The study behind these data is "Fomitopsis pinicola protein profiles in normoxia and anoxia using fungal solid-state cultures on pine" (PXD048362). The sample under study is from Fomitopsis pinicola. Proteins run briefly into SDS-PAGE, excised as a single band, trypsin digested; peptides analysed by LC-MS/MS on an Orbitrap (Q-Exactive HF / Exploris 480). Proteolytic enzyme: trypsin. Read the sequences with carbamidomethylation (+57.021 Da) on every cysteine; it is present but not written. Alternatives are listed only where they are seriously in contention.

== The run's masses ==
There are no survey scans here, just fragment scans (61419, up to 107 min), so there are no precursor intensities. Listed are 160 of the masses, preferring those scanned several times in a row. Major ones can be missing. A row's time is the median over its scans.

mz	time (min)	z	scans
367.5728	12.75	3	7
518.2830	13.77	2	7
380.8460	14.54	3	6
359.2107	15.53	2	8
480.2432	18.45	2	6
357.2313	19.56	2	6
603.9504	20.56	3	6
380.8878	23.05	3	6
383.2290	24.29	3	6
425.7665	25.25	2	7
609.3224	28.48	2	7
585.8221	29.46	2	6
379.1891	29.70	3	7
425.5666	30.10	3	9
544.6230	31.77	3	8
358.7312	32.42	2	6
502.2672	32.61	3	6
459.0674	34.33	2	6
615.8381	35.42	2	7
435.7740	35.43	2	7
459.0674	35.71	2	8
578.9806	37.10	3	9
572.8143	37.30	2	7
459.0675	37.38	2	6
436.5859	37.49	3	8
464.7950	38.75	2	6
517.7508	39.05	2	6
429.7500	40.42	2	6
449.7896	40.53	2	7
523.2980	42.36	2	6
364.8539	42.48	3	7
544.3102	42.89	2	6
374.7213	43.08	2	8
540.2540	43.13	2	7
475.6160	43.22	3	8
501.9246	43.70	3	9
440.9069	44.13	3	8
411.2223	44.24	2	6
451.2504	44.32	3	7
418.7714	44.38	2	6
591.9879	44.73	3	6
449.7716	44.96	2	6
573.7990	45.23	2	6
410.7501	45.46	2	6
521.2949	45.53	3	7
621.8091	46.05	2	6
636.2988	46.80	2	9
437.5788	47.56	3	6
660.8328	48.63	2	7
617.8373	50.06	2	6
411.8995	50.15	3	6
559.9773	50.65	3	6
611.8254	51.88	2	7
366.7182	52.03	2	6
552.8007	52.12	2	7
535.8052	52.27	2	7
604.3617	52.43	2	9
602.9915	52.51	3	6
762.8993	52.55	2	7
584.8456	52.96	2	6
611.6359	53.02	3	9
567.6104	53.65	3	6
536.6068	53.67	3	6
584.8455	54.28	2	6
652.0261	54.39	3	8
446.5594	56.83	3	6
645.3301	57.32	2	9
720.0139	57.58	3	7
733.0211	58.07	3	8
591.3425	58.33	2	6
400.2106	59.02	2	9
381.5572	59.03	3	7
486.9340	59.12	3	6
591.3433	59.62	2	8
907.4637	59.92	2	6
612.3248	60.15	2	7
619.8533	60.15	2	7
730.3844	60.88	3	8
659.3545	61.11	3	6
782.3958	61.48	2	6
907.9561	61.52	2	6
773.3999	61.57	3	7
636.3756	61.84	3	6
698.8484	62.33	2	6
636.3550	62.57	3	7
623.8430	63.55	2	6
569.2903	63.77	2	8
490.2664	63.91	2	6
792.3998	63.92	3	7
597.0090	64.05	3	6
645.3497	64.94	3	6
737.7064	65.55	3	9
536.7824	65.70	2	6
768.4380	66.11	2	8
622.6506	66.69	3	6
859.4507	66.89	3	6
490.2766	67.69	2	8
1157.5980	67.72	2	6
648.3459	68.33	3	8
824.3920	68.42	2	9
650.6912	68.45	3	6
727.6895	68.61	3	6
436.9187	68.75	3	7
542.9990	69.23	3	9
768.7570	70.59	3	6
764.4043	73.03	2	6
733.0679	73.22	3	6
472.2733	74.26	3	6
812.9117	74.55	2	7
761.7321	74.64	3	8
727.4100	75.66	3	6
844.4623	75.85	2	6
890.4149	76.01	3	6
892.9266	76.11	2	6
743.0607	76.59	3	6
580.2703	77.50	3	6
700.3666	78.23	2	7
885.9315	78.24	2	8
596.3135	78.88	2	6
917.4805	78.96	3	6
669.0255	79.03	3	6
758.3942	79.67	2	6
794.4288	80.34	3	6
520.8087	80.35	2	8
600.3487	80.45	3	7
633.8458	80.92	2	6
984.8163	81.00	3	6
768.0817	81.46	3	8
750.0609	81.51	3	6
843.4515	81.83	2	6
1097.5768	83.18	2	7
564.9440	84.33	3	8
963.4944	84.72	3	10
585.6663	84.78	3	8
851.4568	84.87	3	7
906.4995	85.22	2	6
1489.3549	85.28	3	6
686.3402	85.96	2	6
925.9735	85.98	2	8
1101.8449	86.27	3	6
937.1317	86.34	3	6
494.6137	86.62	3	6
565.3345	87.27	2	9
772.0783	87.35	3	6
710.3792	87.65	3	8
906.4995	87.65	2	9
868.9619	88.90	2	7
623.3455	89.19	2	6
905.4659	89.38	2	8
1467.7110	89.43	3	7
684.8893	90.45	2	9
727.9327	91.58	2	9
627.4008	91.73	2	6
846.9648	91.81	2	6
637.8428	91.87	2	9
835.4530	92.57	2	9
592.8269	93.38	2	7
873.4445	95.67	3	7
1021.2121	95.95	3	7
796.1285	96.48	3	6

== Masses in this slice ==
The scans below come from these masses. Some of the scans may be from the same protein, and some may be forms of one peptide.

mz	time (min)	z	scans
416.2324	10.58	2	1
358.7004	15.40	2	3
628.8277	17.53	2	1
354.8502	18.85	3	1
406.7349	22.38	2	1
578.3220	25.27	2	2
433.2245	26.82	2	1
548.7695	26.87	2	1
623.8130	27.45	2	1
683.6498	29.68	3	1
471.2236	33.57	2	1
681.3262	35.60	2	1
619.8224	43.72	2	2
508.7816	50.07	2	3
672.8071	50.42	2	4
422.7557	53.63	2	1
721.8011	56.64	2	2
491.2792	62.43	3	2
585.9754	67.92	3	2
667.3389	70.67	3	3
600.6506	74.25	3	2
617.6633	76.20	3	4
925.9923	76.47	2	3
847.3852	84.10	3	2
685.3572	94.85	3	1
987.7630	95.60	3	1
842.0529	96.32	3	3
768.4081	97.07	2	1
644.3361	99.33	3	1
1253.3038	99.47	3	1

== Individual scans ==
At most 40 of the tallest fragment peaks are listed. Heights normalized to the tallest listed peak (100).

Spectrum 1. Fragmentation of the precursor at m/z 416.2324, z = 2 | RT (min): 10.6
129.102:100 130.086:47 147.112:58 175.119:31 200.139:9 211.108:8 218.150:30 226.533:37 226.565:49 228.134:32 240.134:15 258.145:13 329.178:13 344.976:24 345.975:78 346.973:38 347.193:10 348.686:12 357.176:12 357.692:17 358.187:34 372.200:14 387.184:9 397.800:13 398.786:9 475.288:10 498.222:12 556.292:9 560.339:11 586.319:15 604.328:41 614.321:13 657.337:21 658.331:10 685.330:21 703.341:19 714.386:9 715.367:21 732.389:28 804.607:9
Possible sequences:
1. VQEKEAK (0.98)
Matched peaks: 129.102 = y1-H2O; 130.086 = y1-NH3; 147.112 = y1; 200.139 = a2; 211.108 = b2-NH3; 218.150 = y2; 228.134 = b2; 240.134 = internal-EK-H2O; 258.145 = internal-EK; 347.193 = y3; 357.176 = b3; 357.692 = y6-H2O²⁺; 358.187 = y6-NH3²⁺; 475.288 = y4; 586.319 = y5-H2O; 604.328 = y5; 614.321 = b5; 715.367 = y6-NH3; 732.389 = y6

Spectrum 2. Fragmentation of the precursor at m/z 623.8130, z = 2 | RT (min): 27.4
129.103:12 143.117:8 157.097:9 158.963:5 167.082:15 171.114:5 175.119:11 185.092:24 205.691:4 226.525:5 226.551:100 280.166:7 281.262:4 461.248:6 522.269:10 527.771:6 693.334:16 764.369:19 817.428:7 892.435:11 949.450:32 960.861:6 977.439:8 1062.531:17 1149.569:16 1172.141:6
Possible sequences:
1. PSLGQAGNPYSR (0.99)
Matched peaks: 143.117 = internal-LG-CO; 157.097 = a2; 167.082 = b2-H2O; 171.114 = internal-LG; 175.119 = y1; 185.092 = b2; 280.166 = b3-H2O; 522.269 = y4; 693.334 = y6; 764.369 = y7; 892.435 = y8; 949.450 = y9; 1062.531 = y10; 1149.569 = y11

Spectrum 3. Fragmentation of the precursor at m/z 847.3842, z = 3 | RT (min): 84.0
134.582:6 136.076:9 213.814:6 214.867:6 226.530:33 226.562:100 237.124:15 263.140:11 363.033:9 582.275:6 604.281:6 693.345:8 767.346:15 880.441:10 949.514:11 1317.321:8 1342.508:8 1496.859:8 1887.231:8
Possible sequences:
1. TYM[Oxidation]EELREYTNDVLYENWR (0.60)
Matched peaks: 136.076 = Y immonium; 237.124 = a2; 604.281 = y4; 767.346 = y5; 880.441 = y6

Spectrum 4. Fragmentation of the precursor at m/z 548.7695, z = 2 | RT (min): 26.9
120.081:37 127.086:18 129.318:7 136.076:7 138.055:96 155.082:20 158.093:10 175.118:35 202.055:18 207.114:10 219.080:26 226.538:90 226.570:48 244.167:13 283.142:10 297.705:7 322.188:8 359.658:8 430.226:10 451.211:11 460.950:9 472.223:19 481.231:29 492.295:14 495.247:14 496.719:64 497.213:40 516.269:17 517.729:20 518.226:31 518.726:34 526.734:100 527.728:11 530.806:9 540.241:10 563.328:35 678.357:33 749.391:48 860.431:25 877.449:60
Possible sequences: unidentified
Part of the spectrum fits: AM[Oxidation]QADAAVFR (2+), giving 175.118 = y1; 219.080 = b2; 322.188 = y2; 492.295 = y4; 563.328 = y5; 678.357 = y6; 749.391 = y7; 877.449 = y8

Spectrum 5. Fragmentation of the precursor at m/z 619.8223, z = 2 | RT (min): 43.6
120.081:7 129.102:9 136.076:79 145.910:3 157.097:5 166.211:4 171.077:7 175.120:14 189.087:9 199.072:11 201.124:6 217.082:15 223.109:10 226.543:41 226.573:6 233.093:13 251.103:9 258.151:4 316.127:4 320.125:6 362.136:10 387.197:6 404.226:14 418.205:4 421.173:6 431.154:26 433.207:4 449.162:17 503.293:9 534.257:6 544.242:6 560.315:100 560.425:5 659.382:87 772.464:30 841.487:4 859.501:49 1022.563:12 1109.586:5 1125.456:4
Possible sequences:
1. ESYSLVGVQTR (0.99)
Matched peaks: 129.102 = internal-VG-CO; 136.076 = Y immonium; 157.097 = internal-VG; 175.120 = y1; 189.087 = a2; 199.072 = b2-H2O; 201.124 = internal-SL; 217.082 = b2; 223.109 = internal-SY-CO; 233.093 = internal-SY-H2O; 251.103 = internal-SY; 362.136 = b3-H2O; 387.197 = y3-NH3; 404.226 = y3; 449.162 = b4-H2O; 503.293 = y4; 560.315 = y5; 659.382 = y6; 772.464 = y7; 841.487 = y8-H2O; 859.501 = y8; 1022.563 = y9; 1109.586 = y10

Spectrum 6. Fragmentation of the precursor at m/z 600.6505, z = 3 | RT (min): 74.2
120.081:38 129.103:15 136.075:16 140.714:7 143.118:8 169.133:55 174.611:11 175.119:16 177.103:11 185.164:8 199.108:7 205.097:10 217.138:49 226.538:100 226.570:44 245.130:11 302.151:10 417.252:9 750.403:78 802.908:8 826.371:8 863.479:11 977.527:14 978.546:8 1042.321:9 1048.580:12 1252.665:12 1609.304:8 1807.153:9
Possible sequences:
1. LMGFVGFANLPNQVHR (0.99)
Matched peaks: 120.081 = F immonium; 175.119 = y1; 177.103 = internal-GF-CO; 205.097 = internal-GF; 217.138 = a2; 245.130 = b2; 302.151 = b3; 750.403 = y6; 863.479 = y7; 977.527 = y8; 1048.580 = y9; 1252.665 = y11

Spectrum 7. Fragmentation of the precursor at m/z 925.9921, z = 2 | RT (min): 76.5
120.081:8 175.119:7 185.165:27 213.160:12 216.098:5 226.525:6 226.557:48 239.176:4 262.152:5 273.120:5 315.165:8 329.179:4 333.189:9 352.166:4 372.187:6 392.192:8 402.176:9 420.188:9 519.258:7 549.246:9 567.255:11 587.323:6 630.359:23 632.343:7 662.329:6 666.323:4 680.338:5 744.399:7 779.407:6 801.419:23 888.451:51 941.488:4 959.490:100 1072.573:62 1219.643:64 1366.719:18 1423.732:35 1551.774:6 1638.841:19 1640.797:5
Possible sequences:
1. VISGAGFFIASGNPSLASR (0.99)
Matched peaks: 120.081 = F immonium; 175.119 = y1; 185.165 = a2; 213.160 = b2; 216.098 = internal-SGA; 262.152 = y2; 273.120 = internal-SGAG; 329.179 = internal-ISGA; 333.189 = y3; 352.166 = internal-GFF; 630.359 = y6; 632.343 = b7; 744.399 = y7; 779.407 = b8; 801.419 = y8; 888.451 = y9; 941.488 = y10-H2O; 959.490 = y10; 1072.573 = y11; 1219.643 = y12; 1366.719 = y13; 1423.732 = y14; 1551.774 = y16; 1638.841 = y17

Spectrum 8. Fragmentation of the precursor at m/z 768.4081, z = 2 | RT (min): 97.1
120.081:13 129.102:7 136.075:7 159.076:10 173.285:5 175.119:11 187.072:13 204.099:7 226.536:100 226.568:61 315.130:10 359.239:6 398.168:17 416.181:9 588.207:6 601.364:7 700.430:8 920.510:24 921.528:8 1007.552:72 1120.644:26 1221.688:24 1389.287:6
Possible sequences:
1. DAQTLSGYVLEALR (0.99)
Matched peaks: 136.075 = Y immonium; 159.076 = a2; 175.119 = y1; 187.072 = b2; 315.130 = b3; 359.239 = y3; 398.168 = b4-H2O; 416.181 = b4; 601.364 = y5; 700.430 = y6; 920.510 = y8; 1007.552 = y9; 1120.644 = y10; 1221.688 = y11

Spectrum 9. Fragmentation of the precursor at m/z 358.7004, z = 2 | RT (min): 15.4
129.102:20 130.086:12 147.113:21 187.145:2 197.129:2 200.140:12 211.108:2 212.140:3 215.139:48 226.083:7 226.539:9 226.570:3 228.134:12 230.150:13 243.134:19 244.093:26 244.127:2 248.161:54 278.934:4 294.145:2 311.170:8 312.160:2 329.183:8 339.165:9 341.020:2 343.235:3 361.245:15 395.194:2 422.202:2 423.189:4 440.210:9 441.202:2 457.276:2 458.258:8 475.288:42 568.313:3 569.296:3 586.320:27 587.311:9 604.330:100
Possible sequences: no reliable match

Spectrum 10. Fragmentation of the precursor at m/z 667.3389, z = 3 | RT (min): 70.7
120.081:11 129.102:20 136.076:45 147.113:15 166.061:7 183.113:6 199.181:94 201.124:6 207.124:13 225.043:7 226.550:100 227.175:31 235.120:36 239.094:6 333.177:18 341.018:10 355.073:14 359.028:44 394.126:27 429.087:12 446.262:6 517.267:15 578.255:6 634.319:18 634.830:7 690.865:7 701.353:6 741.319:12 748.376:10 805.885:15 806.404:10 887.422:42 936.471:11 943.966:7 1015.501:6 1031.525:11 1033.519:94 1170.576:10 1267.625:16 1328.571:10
Possible sequences:
1. LLYDDLPHPPETYIGEK (0.99)
Matched peaks: 129.102 = y1-H2O; 136.076 = Y immonium; 147.113 = y1; 199.181 = a2; 207.124 = internal-PH-CO; 227.175 = b2; 235.120 = internal-PH; 333.177 = y3; 394.126 = internal-YDD; 446.262 = y4; 517.267 = y9²⁺; 634.319 = y11²⁺; 690.865 = y12²⁺; 701.353 = internal-PPETYI; 748.376 = y13²⁺; 805.885 = y14²⁺; 887.422 = y15²⁺; 936.471 = y8; 943.966 = y16²⁺; 1015.501 = y9-H2O; 1033.519 = y9; 1170.576 = y10; 1267.625 = y11

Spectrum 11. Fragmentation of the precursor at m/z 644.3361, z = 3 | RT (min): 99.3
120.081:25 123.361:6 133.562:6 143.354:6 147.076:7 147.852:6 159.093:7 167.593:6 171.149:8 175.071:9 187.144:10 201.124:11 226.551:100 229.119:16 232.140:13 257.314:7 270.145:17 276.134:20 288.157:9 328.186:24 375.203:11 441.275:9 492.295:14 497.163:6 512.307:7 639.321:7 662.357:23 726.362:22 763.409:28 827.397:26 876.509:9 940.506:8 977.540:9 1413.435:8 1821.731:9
Possible sequences:
1. SSIFQVVETLTSM[Oxidation]FIGR (0.99)
Matched peaks: 120.081 = F immonium; 147.076 = a2; 175.071 = b2; 232.140 = y2; 270.145 = b3-H2O; 288.157 = b3; 328.186 = internal-VVE; 375.203 = internal-FQV; 492.295 = y4; 639.321 = y5; 662.357 = b6; 726.362 = y6; 763.409 = y7-CH4SO; 827.397 = y7; 940.506 = y8; 977.540 = y9-CH4SO

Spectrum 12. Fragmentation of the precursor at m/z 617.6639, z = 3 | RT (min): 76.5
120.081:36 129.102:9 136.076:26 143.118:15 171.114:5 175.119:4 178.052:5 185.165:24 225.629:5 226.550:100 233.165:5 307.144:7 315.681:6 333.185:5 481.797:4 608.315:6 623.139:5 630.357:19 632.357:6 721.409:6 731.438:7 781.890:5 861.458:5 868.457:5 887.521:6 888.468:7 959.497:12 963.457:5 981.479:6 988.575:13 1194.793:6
Same neutral mass as scan 7, at another charge and at about the same time. The peaks in common include that scan's y1, y3, y6, y9 and y10.
Possible sequences:
1. VISGAGFFIASGNPSLASR (0.90)
Matched peaks: 120.081 = F immonium; 175.119 = y1; 185.165 = a2; 315.681 = y6²⁺; 333.185 = y3; 630.357 = y6; 888.468 = y9; 959.497 = y10

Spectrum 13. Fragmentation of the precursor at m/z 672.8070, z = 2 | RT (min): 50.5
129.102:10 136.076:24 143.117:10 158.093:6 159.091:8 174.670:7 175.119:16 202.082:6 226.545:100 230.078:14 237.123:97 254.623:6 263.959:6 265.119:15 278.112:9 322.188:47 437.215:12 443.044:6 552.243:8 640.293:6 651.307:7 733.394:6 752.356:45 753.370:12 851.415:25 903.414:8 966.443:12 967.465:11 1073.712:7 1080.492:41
Possible sequences:
1. TYNDVTVN[Deamidated]DFR (0.99)
Matched peaks: 136.076 = Y immonium; 158.093 = y1-NH3; 175.119 = y1; 202.082 = internal-ND-CO; 230.078 = internal-ND; 237.123 = a2; 265.119 = b2; 278.112 = internal-YN; 322.188 = y2; 437.215 = y3; 552.243 = y4; 651.307 = y5; 752.356 = y6; 851.415 = y7; 966.443 = y8; 1080.492 = y9

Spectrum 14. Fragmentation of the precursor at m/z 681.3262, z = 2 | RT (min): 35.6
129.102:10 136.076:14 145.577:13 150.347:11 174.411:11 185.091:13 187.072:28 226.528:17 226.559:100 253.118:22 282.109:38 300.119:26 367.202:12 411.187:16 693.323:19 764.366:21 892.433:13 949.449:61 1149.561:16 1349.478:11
Relative to scan 2, this peptide measures about 115.03 Da heavier. The peaks in common include that scan's y6, y7, y8, y9 and y11. Shifted by that mass: that scan's b2 to 300.119 (b3 here).
Possible sequences:
1. DPSLGQAGNPYSR (0.99)
Matched peaks: 136.076 = Y immonium; 185.091 = a2; 282.109 = b3-H2O; 300.119 = b3; 693.323 = y6; 764.366 = y7; 892.433 = y8; 949.449 = y9; 1149.561 = y11

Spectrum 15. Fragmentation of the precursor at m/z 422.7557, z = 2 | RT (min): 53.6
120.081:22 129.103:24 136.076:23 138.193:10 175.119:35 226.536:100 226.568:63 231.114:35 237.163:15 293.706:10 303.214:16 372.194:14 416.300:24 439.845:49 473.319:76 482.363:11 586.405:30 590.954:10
Possible sequences:
1. [Gln->pyro-Glu]-QFLGLKR (0.99)
Matched peaks: 120.081 = F immonium; 175.119 = y1; 231.114 = a2; 237.163 = y4²⁺; 293.706 = y5²⁺; 303.214 = y2; 372.194 = b3; 416.300 = y3; 473.319 = y4; 586.405 = y5

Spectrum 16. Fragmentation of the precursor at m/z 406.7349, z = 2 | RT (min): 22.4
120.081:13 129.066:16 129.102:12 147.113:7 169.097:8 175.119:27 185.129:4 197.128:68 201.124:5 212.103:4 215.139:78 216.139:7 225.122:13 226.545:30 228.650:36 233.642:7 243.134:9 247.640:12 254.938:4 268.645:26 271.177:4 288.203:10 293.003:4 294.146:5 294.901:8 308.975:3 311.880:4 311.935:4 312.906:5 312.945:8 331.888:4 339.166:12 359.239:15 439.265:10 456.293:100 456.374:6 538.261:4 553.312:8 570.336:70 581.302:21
Possible sequences:
1. EINPAIR (0.90)
2. ELNPAIR (0.05)
Matched peaks for the first candidate: 169.097 = internal-PA; 175.119 = y1; 185.129 = internal-AI; 212.103 = internal-NP; 215.139 = a2; 225.122 = b2-H2O; 228.650 = y4²⁺; 243.134 = b2; 271.177 = y2-NH3; 288.203 = y2; 339.166 = b3-H2O; 359.239 = y3; 439.265 = y4-NH3; 456.293 = y4; 553.312 = y5-NH3; 570.336 = y5

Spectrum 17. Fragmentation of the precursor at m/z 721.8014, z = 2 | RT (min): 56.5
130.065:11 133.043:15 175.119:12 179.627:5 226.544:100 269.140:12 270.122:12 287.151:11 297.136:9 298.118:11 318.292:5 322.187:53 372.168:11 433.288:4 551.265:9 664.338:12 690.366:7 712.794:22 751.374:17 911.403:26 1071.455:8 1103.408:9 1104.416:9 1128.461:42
Possible sequences:
1. QWGCCSLNDFR (0.99)
Matched peaks: 133.043 = C(cam) immonium; 175.119 = y1; 287.151 = a2; 297.136 = b2-H2O; 298.118 = b2-NH3; 322.187 = y2; 372.168 = b3; 551.265 = y4; 664.338 = y5; 712.794 = precursor-H2O²⁺; 751.374 = y6; 911.403 = y7; 1071.455 = y8; 1103.408 = b9-H2O; 1104.416 = b9-H2O 13C; 1128.461 = y9

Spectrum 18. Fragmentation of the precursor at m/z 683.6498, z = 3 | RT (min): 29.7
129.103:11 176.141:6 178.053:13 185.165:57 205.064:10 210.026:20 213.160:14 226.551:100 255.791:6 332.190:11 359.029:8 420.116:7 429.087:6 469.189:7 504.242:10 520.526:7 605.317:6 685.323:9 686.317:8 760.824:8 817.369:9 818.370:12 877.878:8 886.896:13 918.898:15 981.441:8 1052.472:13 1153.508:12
Possible sequences:
1. IVGM[Oxidation]LGDGHTAYDQAGDGQK (0.90)
Matched peaks: 129.103 = y1-H2O; 185.165 = a2; 205.064 = internal-GM[Oxidation]; 213.160 = b2; 332.190 = y3; 504.242 = y5; 685.323 = y7-H2O; 686.317 = y7-NH3; 818.370 = y8; 886.896 = y18-CH4SO²⁺; 918.898 = y18²⁺; 981.441 = y9; 1052.472 = y10; 1153.508 = y11

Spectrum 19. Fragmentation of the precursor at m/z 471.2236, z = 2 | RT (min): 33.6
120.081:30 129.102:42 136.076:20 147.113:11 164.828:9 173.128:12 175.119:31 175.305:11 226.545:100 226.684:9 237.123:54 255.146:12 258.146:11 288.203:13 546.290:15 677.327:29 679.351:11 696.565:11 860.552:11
Possible sequences:
1. TYMEELR (0.98)
Matched peaks: 136.076 = Y immonium; 175.119 = y1; 237.123 = a2; 288.203 = y2; 546.290 = y4; 677.327 = y5

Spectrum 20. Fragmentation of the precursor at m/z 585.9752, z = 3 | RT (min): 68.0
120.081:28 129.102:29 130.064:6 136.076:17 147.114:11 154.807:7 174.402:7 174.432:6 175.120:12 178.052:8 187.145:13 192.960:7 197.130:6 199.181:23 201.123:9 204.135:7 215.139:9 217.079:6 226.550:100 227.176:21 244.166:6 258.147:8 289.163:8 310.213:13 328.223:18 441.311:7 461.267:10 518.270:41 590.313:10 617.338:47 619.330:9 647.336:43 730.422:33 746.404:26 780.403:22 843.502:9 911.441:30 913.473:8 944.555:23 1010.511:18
Possible sequences:
1. KGFQFTAMVVGESGLGK (0.99)
Matched peaks: 120.081 = F immonium; 129.102 = y1-H2O; 147.114 = y1; 204.135 = y2; 461.267 = y5; 590.313 = y6; 647.336 = y7; 746.404 = y8; 780.403 = b7; 911.441 = b8; 1010.511 = b9
Probable co-eluting peptide: LLTLLVGATNR (2+), giving 175.120 = y1; 227.176 = b2; 289.163 = y2; 328.223 = b3; 518.270 = y5; 617.338 = y6; 730.422 = y7; 843.502 = y8; 944.555 = y9

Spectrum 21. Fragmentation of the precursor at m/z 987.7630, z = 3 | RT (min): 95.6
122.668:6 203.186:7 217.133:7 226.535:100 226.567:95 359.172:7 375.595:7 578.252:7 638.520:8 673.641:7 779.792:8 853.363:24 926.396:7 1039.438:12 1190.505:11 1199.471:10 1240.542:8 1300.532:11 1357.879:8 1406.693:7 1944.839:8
Possible sequences:
1. GDRYFTADYTPFNLTCWGFADCQR (0.90)
Matched peaks: 359.172 = internal-PFN; 853.363 = y7; 926.396 = b8; 1039.438 = y8; 1190.505 = b10; 1199.471 = y9; 1300.532 = y10

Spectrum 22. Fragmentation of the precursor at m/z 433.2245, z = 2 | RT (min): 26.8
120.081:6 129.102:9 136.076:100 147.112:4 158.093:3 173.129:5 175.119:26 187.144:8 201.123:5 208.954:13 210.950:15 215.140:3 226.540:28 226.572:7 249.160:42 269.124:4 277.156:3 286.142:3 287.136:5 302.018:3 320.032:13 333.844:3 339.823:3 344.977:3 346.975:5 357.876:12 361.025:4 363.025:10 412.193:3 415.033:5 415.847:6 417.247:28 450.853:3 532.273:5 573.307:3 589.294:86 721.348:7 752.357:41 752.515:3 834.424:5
Possible sequences:
1. LYGDIER (0.99)
Matched peaks: 136.076 = Y immonium; 158.093 = y1-NH3; 175.119 = y1; 249.160 = a2; 277.156 = b2; 286.142 = y5-H2O²⁺; 287.136 = y2-NH3; 417.247 = y3; 532.273 = y4; 589.294 = y5; 752.357 = y6

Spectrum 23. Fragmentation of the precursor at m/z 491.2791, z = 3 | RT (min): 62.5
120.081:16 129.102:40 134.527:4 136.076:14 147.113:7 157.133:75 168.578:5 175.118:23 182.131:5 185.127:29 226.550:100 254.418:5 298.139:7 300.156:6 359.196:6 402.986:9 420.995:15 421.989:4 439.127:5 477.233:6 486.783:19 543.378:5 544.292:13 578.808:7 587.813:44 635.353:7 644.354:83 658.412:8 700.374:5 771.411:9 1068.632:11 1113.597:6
Possible sequences:
1. AILSDAIALTRGDR (0.90)
Matched peaks: 157.133 = a2; 175.118 = y1; 185.127 = b2; 300.156 = internal-DAI; 486.783 = y9²⁺; 544.292 = y10²⁺; 578.808 = y11-H2O²⁺; 587.813 = y11²⁺; 635.353 = y12-H2O²⁺; 644.354 = y12²⁺; 700.374 = y6-NH3; 771.411 = y7-NH3

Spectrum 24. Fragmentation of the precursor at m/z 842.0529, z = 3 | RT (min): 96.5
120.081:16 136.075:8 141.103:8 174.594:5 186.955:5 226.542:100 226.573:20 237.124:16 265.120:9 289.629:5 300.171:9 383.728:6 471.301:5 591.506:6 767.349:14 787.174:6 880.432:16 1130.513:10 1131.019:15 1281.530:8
Possible sequences:
1. TYMEELREYTNDVLYENWR (0.60)
Matched peaks: 136.075 = Y immonium; 237.124 = a2; 265.120 = b2; 767.349 = y5; 880.432 = y6; 1130.513 = y17²⁺; 1131.019 = y17²⁺ 13C

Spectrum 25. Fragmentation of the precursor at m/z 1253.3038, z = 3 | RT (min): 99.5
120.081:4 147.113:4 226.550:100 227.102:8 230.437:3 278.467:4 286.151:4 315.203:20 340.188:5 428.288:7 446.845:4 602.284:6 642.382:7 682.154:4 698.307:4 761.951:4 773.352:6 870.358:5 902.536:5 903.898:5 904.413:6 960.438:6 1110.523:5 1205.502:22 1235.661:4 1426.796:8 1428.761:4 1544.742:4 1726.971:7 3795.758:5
Possible sequences:
1. ERPDAEGDYTAPELFDILADIYTFLFLDVLPAK (0.90)
Matched peaks: 120.081 = F immonium; 147.113 = y1; 286.151 = b2; 315.203 = y3; 340.188 = internal-PEL; 428.288 = y4; 602.284 = internal-PELFD; 642.382 = y6; 698.307 = b6; 870.358 = b8; 902.536 = y8; 903.898 = b16²⁺; 960.438 = b17²⁺; 1205.502 = b11; 1426.796 = y12

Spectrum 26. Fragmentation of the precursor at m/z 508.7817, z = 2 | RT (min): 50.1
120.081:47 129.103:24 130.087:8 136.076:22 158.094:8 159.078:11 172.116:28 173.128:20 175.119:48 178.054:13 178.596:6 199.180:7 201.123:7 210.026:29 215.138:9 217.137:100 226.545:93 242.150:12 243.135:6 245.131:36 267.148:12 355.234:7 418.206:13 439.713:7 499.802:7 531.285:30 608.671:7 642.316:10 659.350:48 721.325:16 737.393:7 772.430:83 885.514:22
Possible sequences:
1. MLLQLNER (0.99)
Matched peaks: 158.094 = y1-NH3; 175.119 = y1; 217.137 = a2; 242.150 = internal-LQ; 245.131 = b2; 355.234 = internal-LLQ; 418.206 = y3; 531.285 = y4; 642.316 = y5-NH3; 659.350 = y5; 772.430 = y6; 885.514 = y7

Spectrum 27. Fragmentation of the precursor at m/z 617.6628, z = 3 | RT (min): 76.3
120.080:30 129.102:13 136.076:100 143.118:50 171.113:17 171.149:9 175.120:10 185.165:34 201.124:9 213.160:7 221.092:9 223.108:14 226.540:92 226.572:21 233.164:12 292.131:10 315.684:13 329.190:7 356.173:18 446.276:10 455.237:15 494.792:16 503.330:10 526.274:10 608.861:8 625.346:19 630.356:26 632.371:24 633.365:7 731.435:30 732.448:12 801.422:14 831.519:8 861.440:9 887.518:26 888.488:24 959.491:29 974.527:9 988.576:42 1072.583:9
Same neutral mass as scan 7, in a different charge state and at about the same time. Recurring here: scan 7's b2, y1, y6, y8, y10 and y11.
Possible sequences:
1. VISGAGFFIASGNPSLASR (0.90)
Matched peaks: 120.080 = F immonium; 175.120 = y1; 185.165 = a2; 213.160 = b2; 315.684 = y6²⁺; 446.276 = y4; 630.356 = y6; 801.422 = y8; 959.491 = y10; 1072.583 = y11

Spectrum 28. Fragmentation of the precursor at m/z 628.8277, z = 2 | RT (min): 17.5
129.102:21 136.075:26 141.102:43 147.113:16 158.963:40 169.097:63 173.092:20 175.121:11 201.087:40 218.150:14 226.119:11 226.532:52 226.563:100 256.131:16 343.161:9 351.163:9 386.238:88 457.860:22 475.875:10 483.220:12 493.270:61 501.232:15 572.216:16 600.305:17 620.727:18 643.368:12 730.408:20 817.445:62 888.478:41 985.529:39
Possible sequences:
1. EAAPASSSAVPAAK (0.99)
Matched peaks: 129.102 = y1-H2O; 141.102 = internal-AP-CO; 147.113 = y1; 169.097 = internal-AP; 173.092 = a2; 201.087 = b2; 218.150 = y2; 256.131 = internal-PAS; 343.161 = internal-PASS; 351.163 = b4-H2O; 386.238 = y4; 493.270 = y11²⁺; 501.232 = internal-PASSSA; 730.408 = y8; 817.445 = y9; 888.478 = y10; 985.529 = y11

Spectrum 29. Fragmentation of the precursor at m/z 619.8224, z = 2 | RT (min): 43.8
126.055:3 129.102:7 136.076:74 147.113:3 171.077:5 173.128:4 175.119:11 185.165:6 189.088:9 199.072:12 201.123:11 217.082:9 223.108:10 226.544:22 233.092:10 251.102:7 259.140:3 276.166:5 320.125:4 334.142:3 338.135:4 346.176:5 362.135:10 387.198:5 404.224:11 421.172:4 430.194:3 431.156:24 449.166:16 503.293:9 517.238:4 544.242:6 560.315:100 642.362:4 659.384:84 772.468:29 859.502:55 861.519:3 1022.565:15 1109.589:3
The same precursor as scan 5 and at about the same time. The peaks in common include scan 5's y3, y4, y5, y6, y7, y8, y9 and y10.
Possible sequences:
1. ESYSLVGVQTR (0.99)
Matched peaks: 136.076 = Y immonium; 173.128 = internal-SL-CO; 175.119 = y1; 189.088 = a2; 199.072 = b2-H2O; 201.123 = internal-SL; 217.082 = b2; 223.108 = internal-SY-CO; 233.092 = internal-SY-H2O; 251.102 = internal-SY; 259.140 = y2-NH3; 276.166 = y2; 320.125 = internal-SYS-H2O; 338.135 = internal-SYS; 362.135 = b3-H2O; 387.198 = y3-NH3; 404.224 = y3; 449.166 = b4-H2O; 503.293 = y4; 560.315 = y5; 642.362 = y6-NH3; 659.384 = y6; 772.468 = y7; 859.502 = y8; 1022.565 = y9; 1109.589 = y10

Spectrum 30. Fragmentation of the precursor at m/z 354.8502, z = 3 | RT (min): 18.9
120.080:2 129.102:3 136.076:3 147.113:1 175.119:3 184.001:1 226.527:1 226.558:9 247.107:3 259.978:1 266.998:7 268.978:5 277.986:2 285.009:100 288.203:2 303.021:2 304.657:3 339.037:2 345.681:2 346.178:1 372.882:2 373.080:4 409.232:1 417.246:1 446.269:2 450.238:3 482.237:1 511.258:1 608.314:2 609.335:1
Possible sequences:
1. VM[Oxidation]AINTAGNR (0.35)
Matched peaks: 175.119 = y1; 247.107 = b2; 346.178 = y3; 450.238 = y9-CH4SO²⁺; 482.237 = y9²⁺

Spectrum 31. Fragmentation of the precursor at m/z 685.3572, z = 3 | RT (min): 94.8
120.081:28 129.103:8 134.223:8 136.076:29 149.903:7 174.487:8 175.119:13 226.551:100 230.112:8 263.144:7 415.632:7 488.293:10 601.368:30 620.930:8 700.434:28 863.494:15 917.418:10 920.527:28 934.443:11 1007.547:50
Compared with scan 8, this peptide measures about 518.25 Da heavier. The peaks in common include that scan's y1, y5, y6, y8 and y9. Moved by the same mass: that scan's b4 to 934.443 (b8 here).
Possible sequences:
1. FDQKDAQTLSGYVLEALR (0.90)
Matched peaks: 120.081 = F immonium; 136.076 = Y immonium; 175.119 = y1; 230.112 = internal-QT; 601.368 = y5; 700.434 = y6; 863.494 = y7; 917.418 = b8-NH3; 920.527 = y8; 934.443 = b8; 1007.547 = y9

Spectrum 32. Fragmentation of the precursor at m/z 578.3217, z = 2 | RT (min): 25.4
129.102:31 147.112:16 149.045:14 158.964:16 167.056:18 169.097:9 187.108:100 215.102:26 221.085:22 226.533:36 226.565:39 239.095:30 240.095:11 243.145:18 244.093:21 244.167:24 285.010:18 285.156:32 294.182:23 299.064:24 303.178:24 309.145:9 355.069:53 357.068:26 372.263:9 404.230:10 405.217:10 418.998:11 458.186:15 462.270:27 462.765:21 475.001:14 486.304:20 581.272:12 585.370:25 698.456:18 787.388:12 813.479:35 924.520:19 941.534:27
Possible sequences:
1. DVQDLVNKPK (0.99)
Matched peaks: 129.102 = y1-H2O; 147.112 = y1; 187.108 = a2; 215.102 = b2; 243.145 = internal-NK; 244.093 = internal-QD; 244.167 = y2; 372.263 = y3; 458.186 = b4; 462.270 = y8-H2O²⁺; 462.765 = y8-NH3²⁺; 486.304 = y4; 585.370 = y5; 698.456 = y6; 813.479 = y7; 924.520 = y8-NH3; 941.534 = y8

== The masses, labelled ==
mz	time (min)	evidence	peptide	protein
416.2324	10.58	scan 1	VQEKEAK	Septin-type G domain-containing protein (S8FS06)
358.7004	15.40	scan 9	unassigned	-
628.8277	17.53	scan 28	EAAPASSSAVPAAK	tRNA-binding domain-containing protein (S8EQJ2)
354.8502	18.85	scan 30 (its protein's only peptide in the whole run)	VM[Oxidation]AINTAGNR (only a guess)	Uncharacterized protein (S8EJS2), if the peptide is right (rests on one peptide)
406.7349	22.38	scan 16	EINPAIR	Septin-type G domain-containing protein (S8FS06)
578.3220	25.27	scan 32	DVQDLVNKPK	Linoleate diol synthase (S8FQU7)
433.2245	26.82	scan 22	LYGDIER	Linoleate diol synthase (S8FQU7)
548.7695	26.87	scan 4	unassigned	-
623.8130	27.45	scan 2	PSLGQAGNPYSR	Linoleate diol synthase (S8FQU7)
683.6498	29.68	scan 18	IVGM[Oxidation]LGDGHTAYDQAGDGQK	L-type lectin-like domain-containing protein (S8E5T3)
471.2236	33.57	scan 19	TYMEELR	Septin-type G domain-containing protein (S8FS06)
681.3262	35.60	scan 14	DPSLGQAGNPYSR	Linoleate diol synthase (S8FQU7)
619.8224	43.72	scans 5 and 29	ESYSLVGVQTR	Linoleate diol synthase (S8FQU7)
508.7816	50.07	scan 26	MLLQLNER	Linoleate diol synthase (S8FQU7)
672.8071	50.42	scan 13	TYNDVTVN[Deamidated]DFR	Linoleate diol synthase (S8FQU7)
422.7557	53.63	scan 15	[Gln->pyro-Glu]-QFLGLKR	Linoleate diol synthase (S8FQU7)
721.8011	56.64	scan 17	QWGCCSLNDFR	Linoleate diol synthase (S8FQU7)
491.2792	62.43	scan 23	AILSDAIALTRGDR	Linoleate diol synthase (S8FQU7)
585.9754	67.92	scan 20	KGFQFTAMVVGESGLGK	Septin-type G domain-containing protein (S8FS06)
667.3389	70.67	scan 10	LLYDDLPHPPETYIGEK	Linoleate diol synthase (S8FQU7)
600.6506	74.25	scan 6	LMGFVGFANLPNQVHR	Septin-type G domain-containing protein (S8FS06)
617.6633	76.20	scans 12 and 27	VISGAGFFIASGNPSLASR	Linoleate diol synthase (S8FQU7)
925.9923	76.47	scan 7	VISGAGFFIASGNPSLASR	Linoleate diol synthase (S8FQU7)
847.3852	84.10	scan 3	TYM[Oxidation]EELREYTNDVLYENWR (uncertain)	Septin-type G domain-containing protein (S8FS06), if the peptide is right
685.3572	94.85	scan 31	FDQKDAQTLSGYVLEALR	Linoleate diol synthase (S8FQU7)
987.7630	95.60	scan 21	GDRYFTADYTPFNLTCWGFADCQR	Linoleate diol synthase (S8FQU7)
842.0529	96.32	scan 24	TYMEELREYTNDVLYENWR (uncertain)	Septin-type G domain-containing protein (S8FS06), if the peptide is right
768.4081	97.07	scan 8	DAQTLSGYVLEALR	Linoleate diol synthase (S8FQU7)
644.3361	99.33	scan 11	SSIFQVVETLTSM[Oxidation]FIGR	Linoleate diol synthase (S8FQU7)
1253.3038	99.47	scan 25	ERPDAEGDYTAPELFDILADIYTFLFLDVLPAK	Linoleate diol synthase (S8FQU7)

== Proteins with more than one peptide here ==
- Scans 1, 6, 16, 19 and 20: 5 peptides of Septin-type G domain-containing protein (FOMPIDRAFT_1022136, S8FS06, Fomitopsis schrenkii). These scans cover residues 46-61, 66-82, 315-321, 351-357 and 384-390 of its 448 residues. Scans 3 and 24 may belong here too.
- Scans 2, 5, 7, 8, 10, 11, 12, 13, 14, 15, 17, 21, 22, 23, 25, 26, 27, 29, 31 and 32: 17 peptides of Linoleate diol synthase (FOMPIDRAFT_99109, S8FQU7, Fomitopsis schrenkii). These scans cover residues 97-113, 128-140, 267-274, 393-403, 474-491, 511-517, 547-581, 674-692, 723-733, 761-793, 822-838 and 894-921 of its 1055 residues.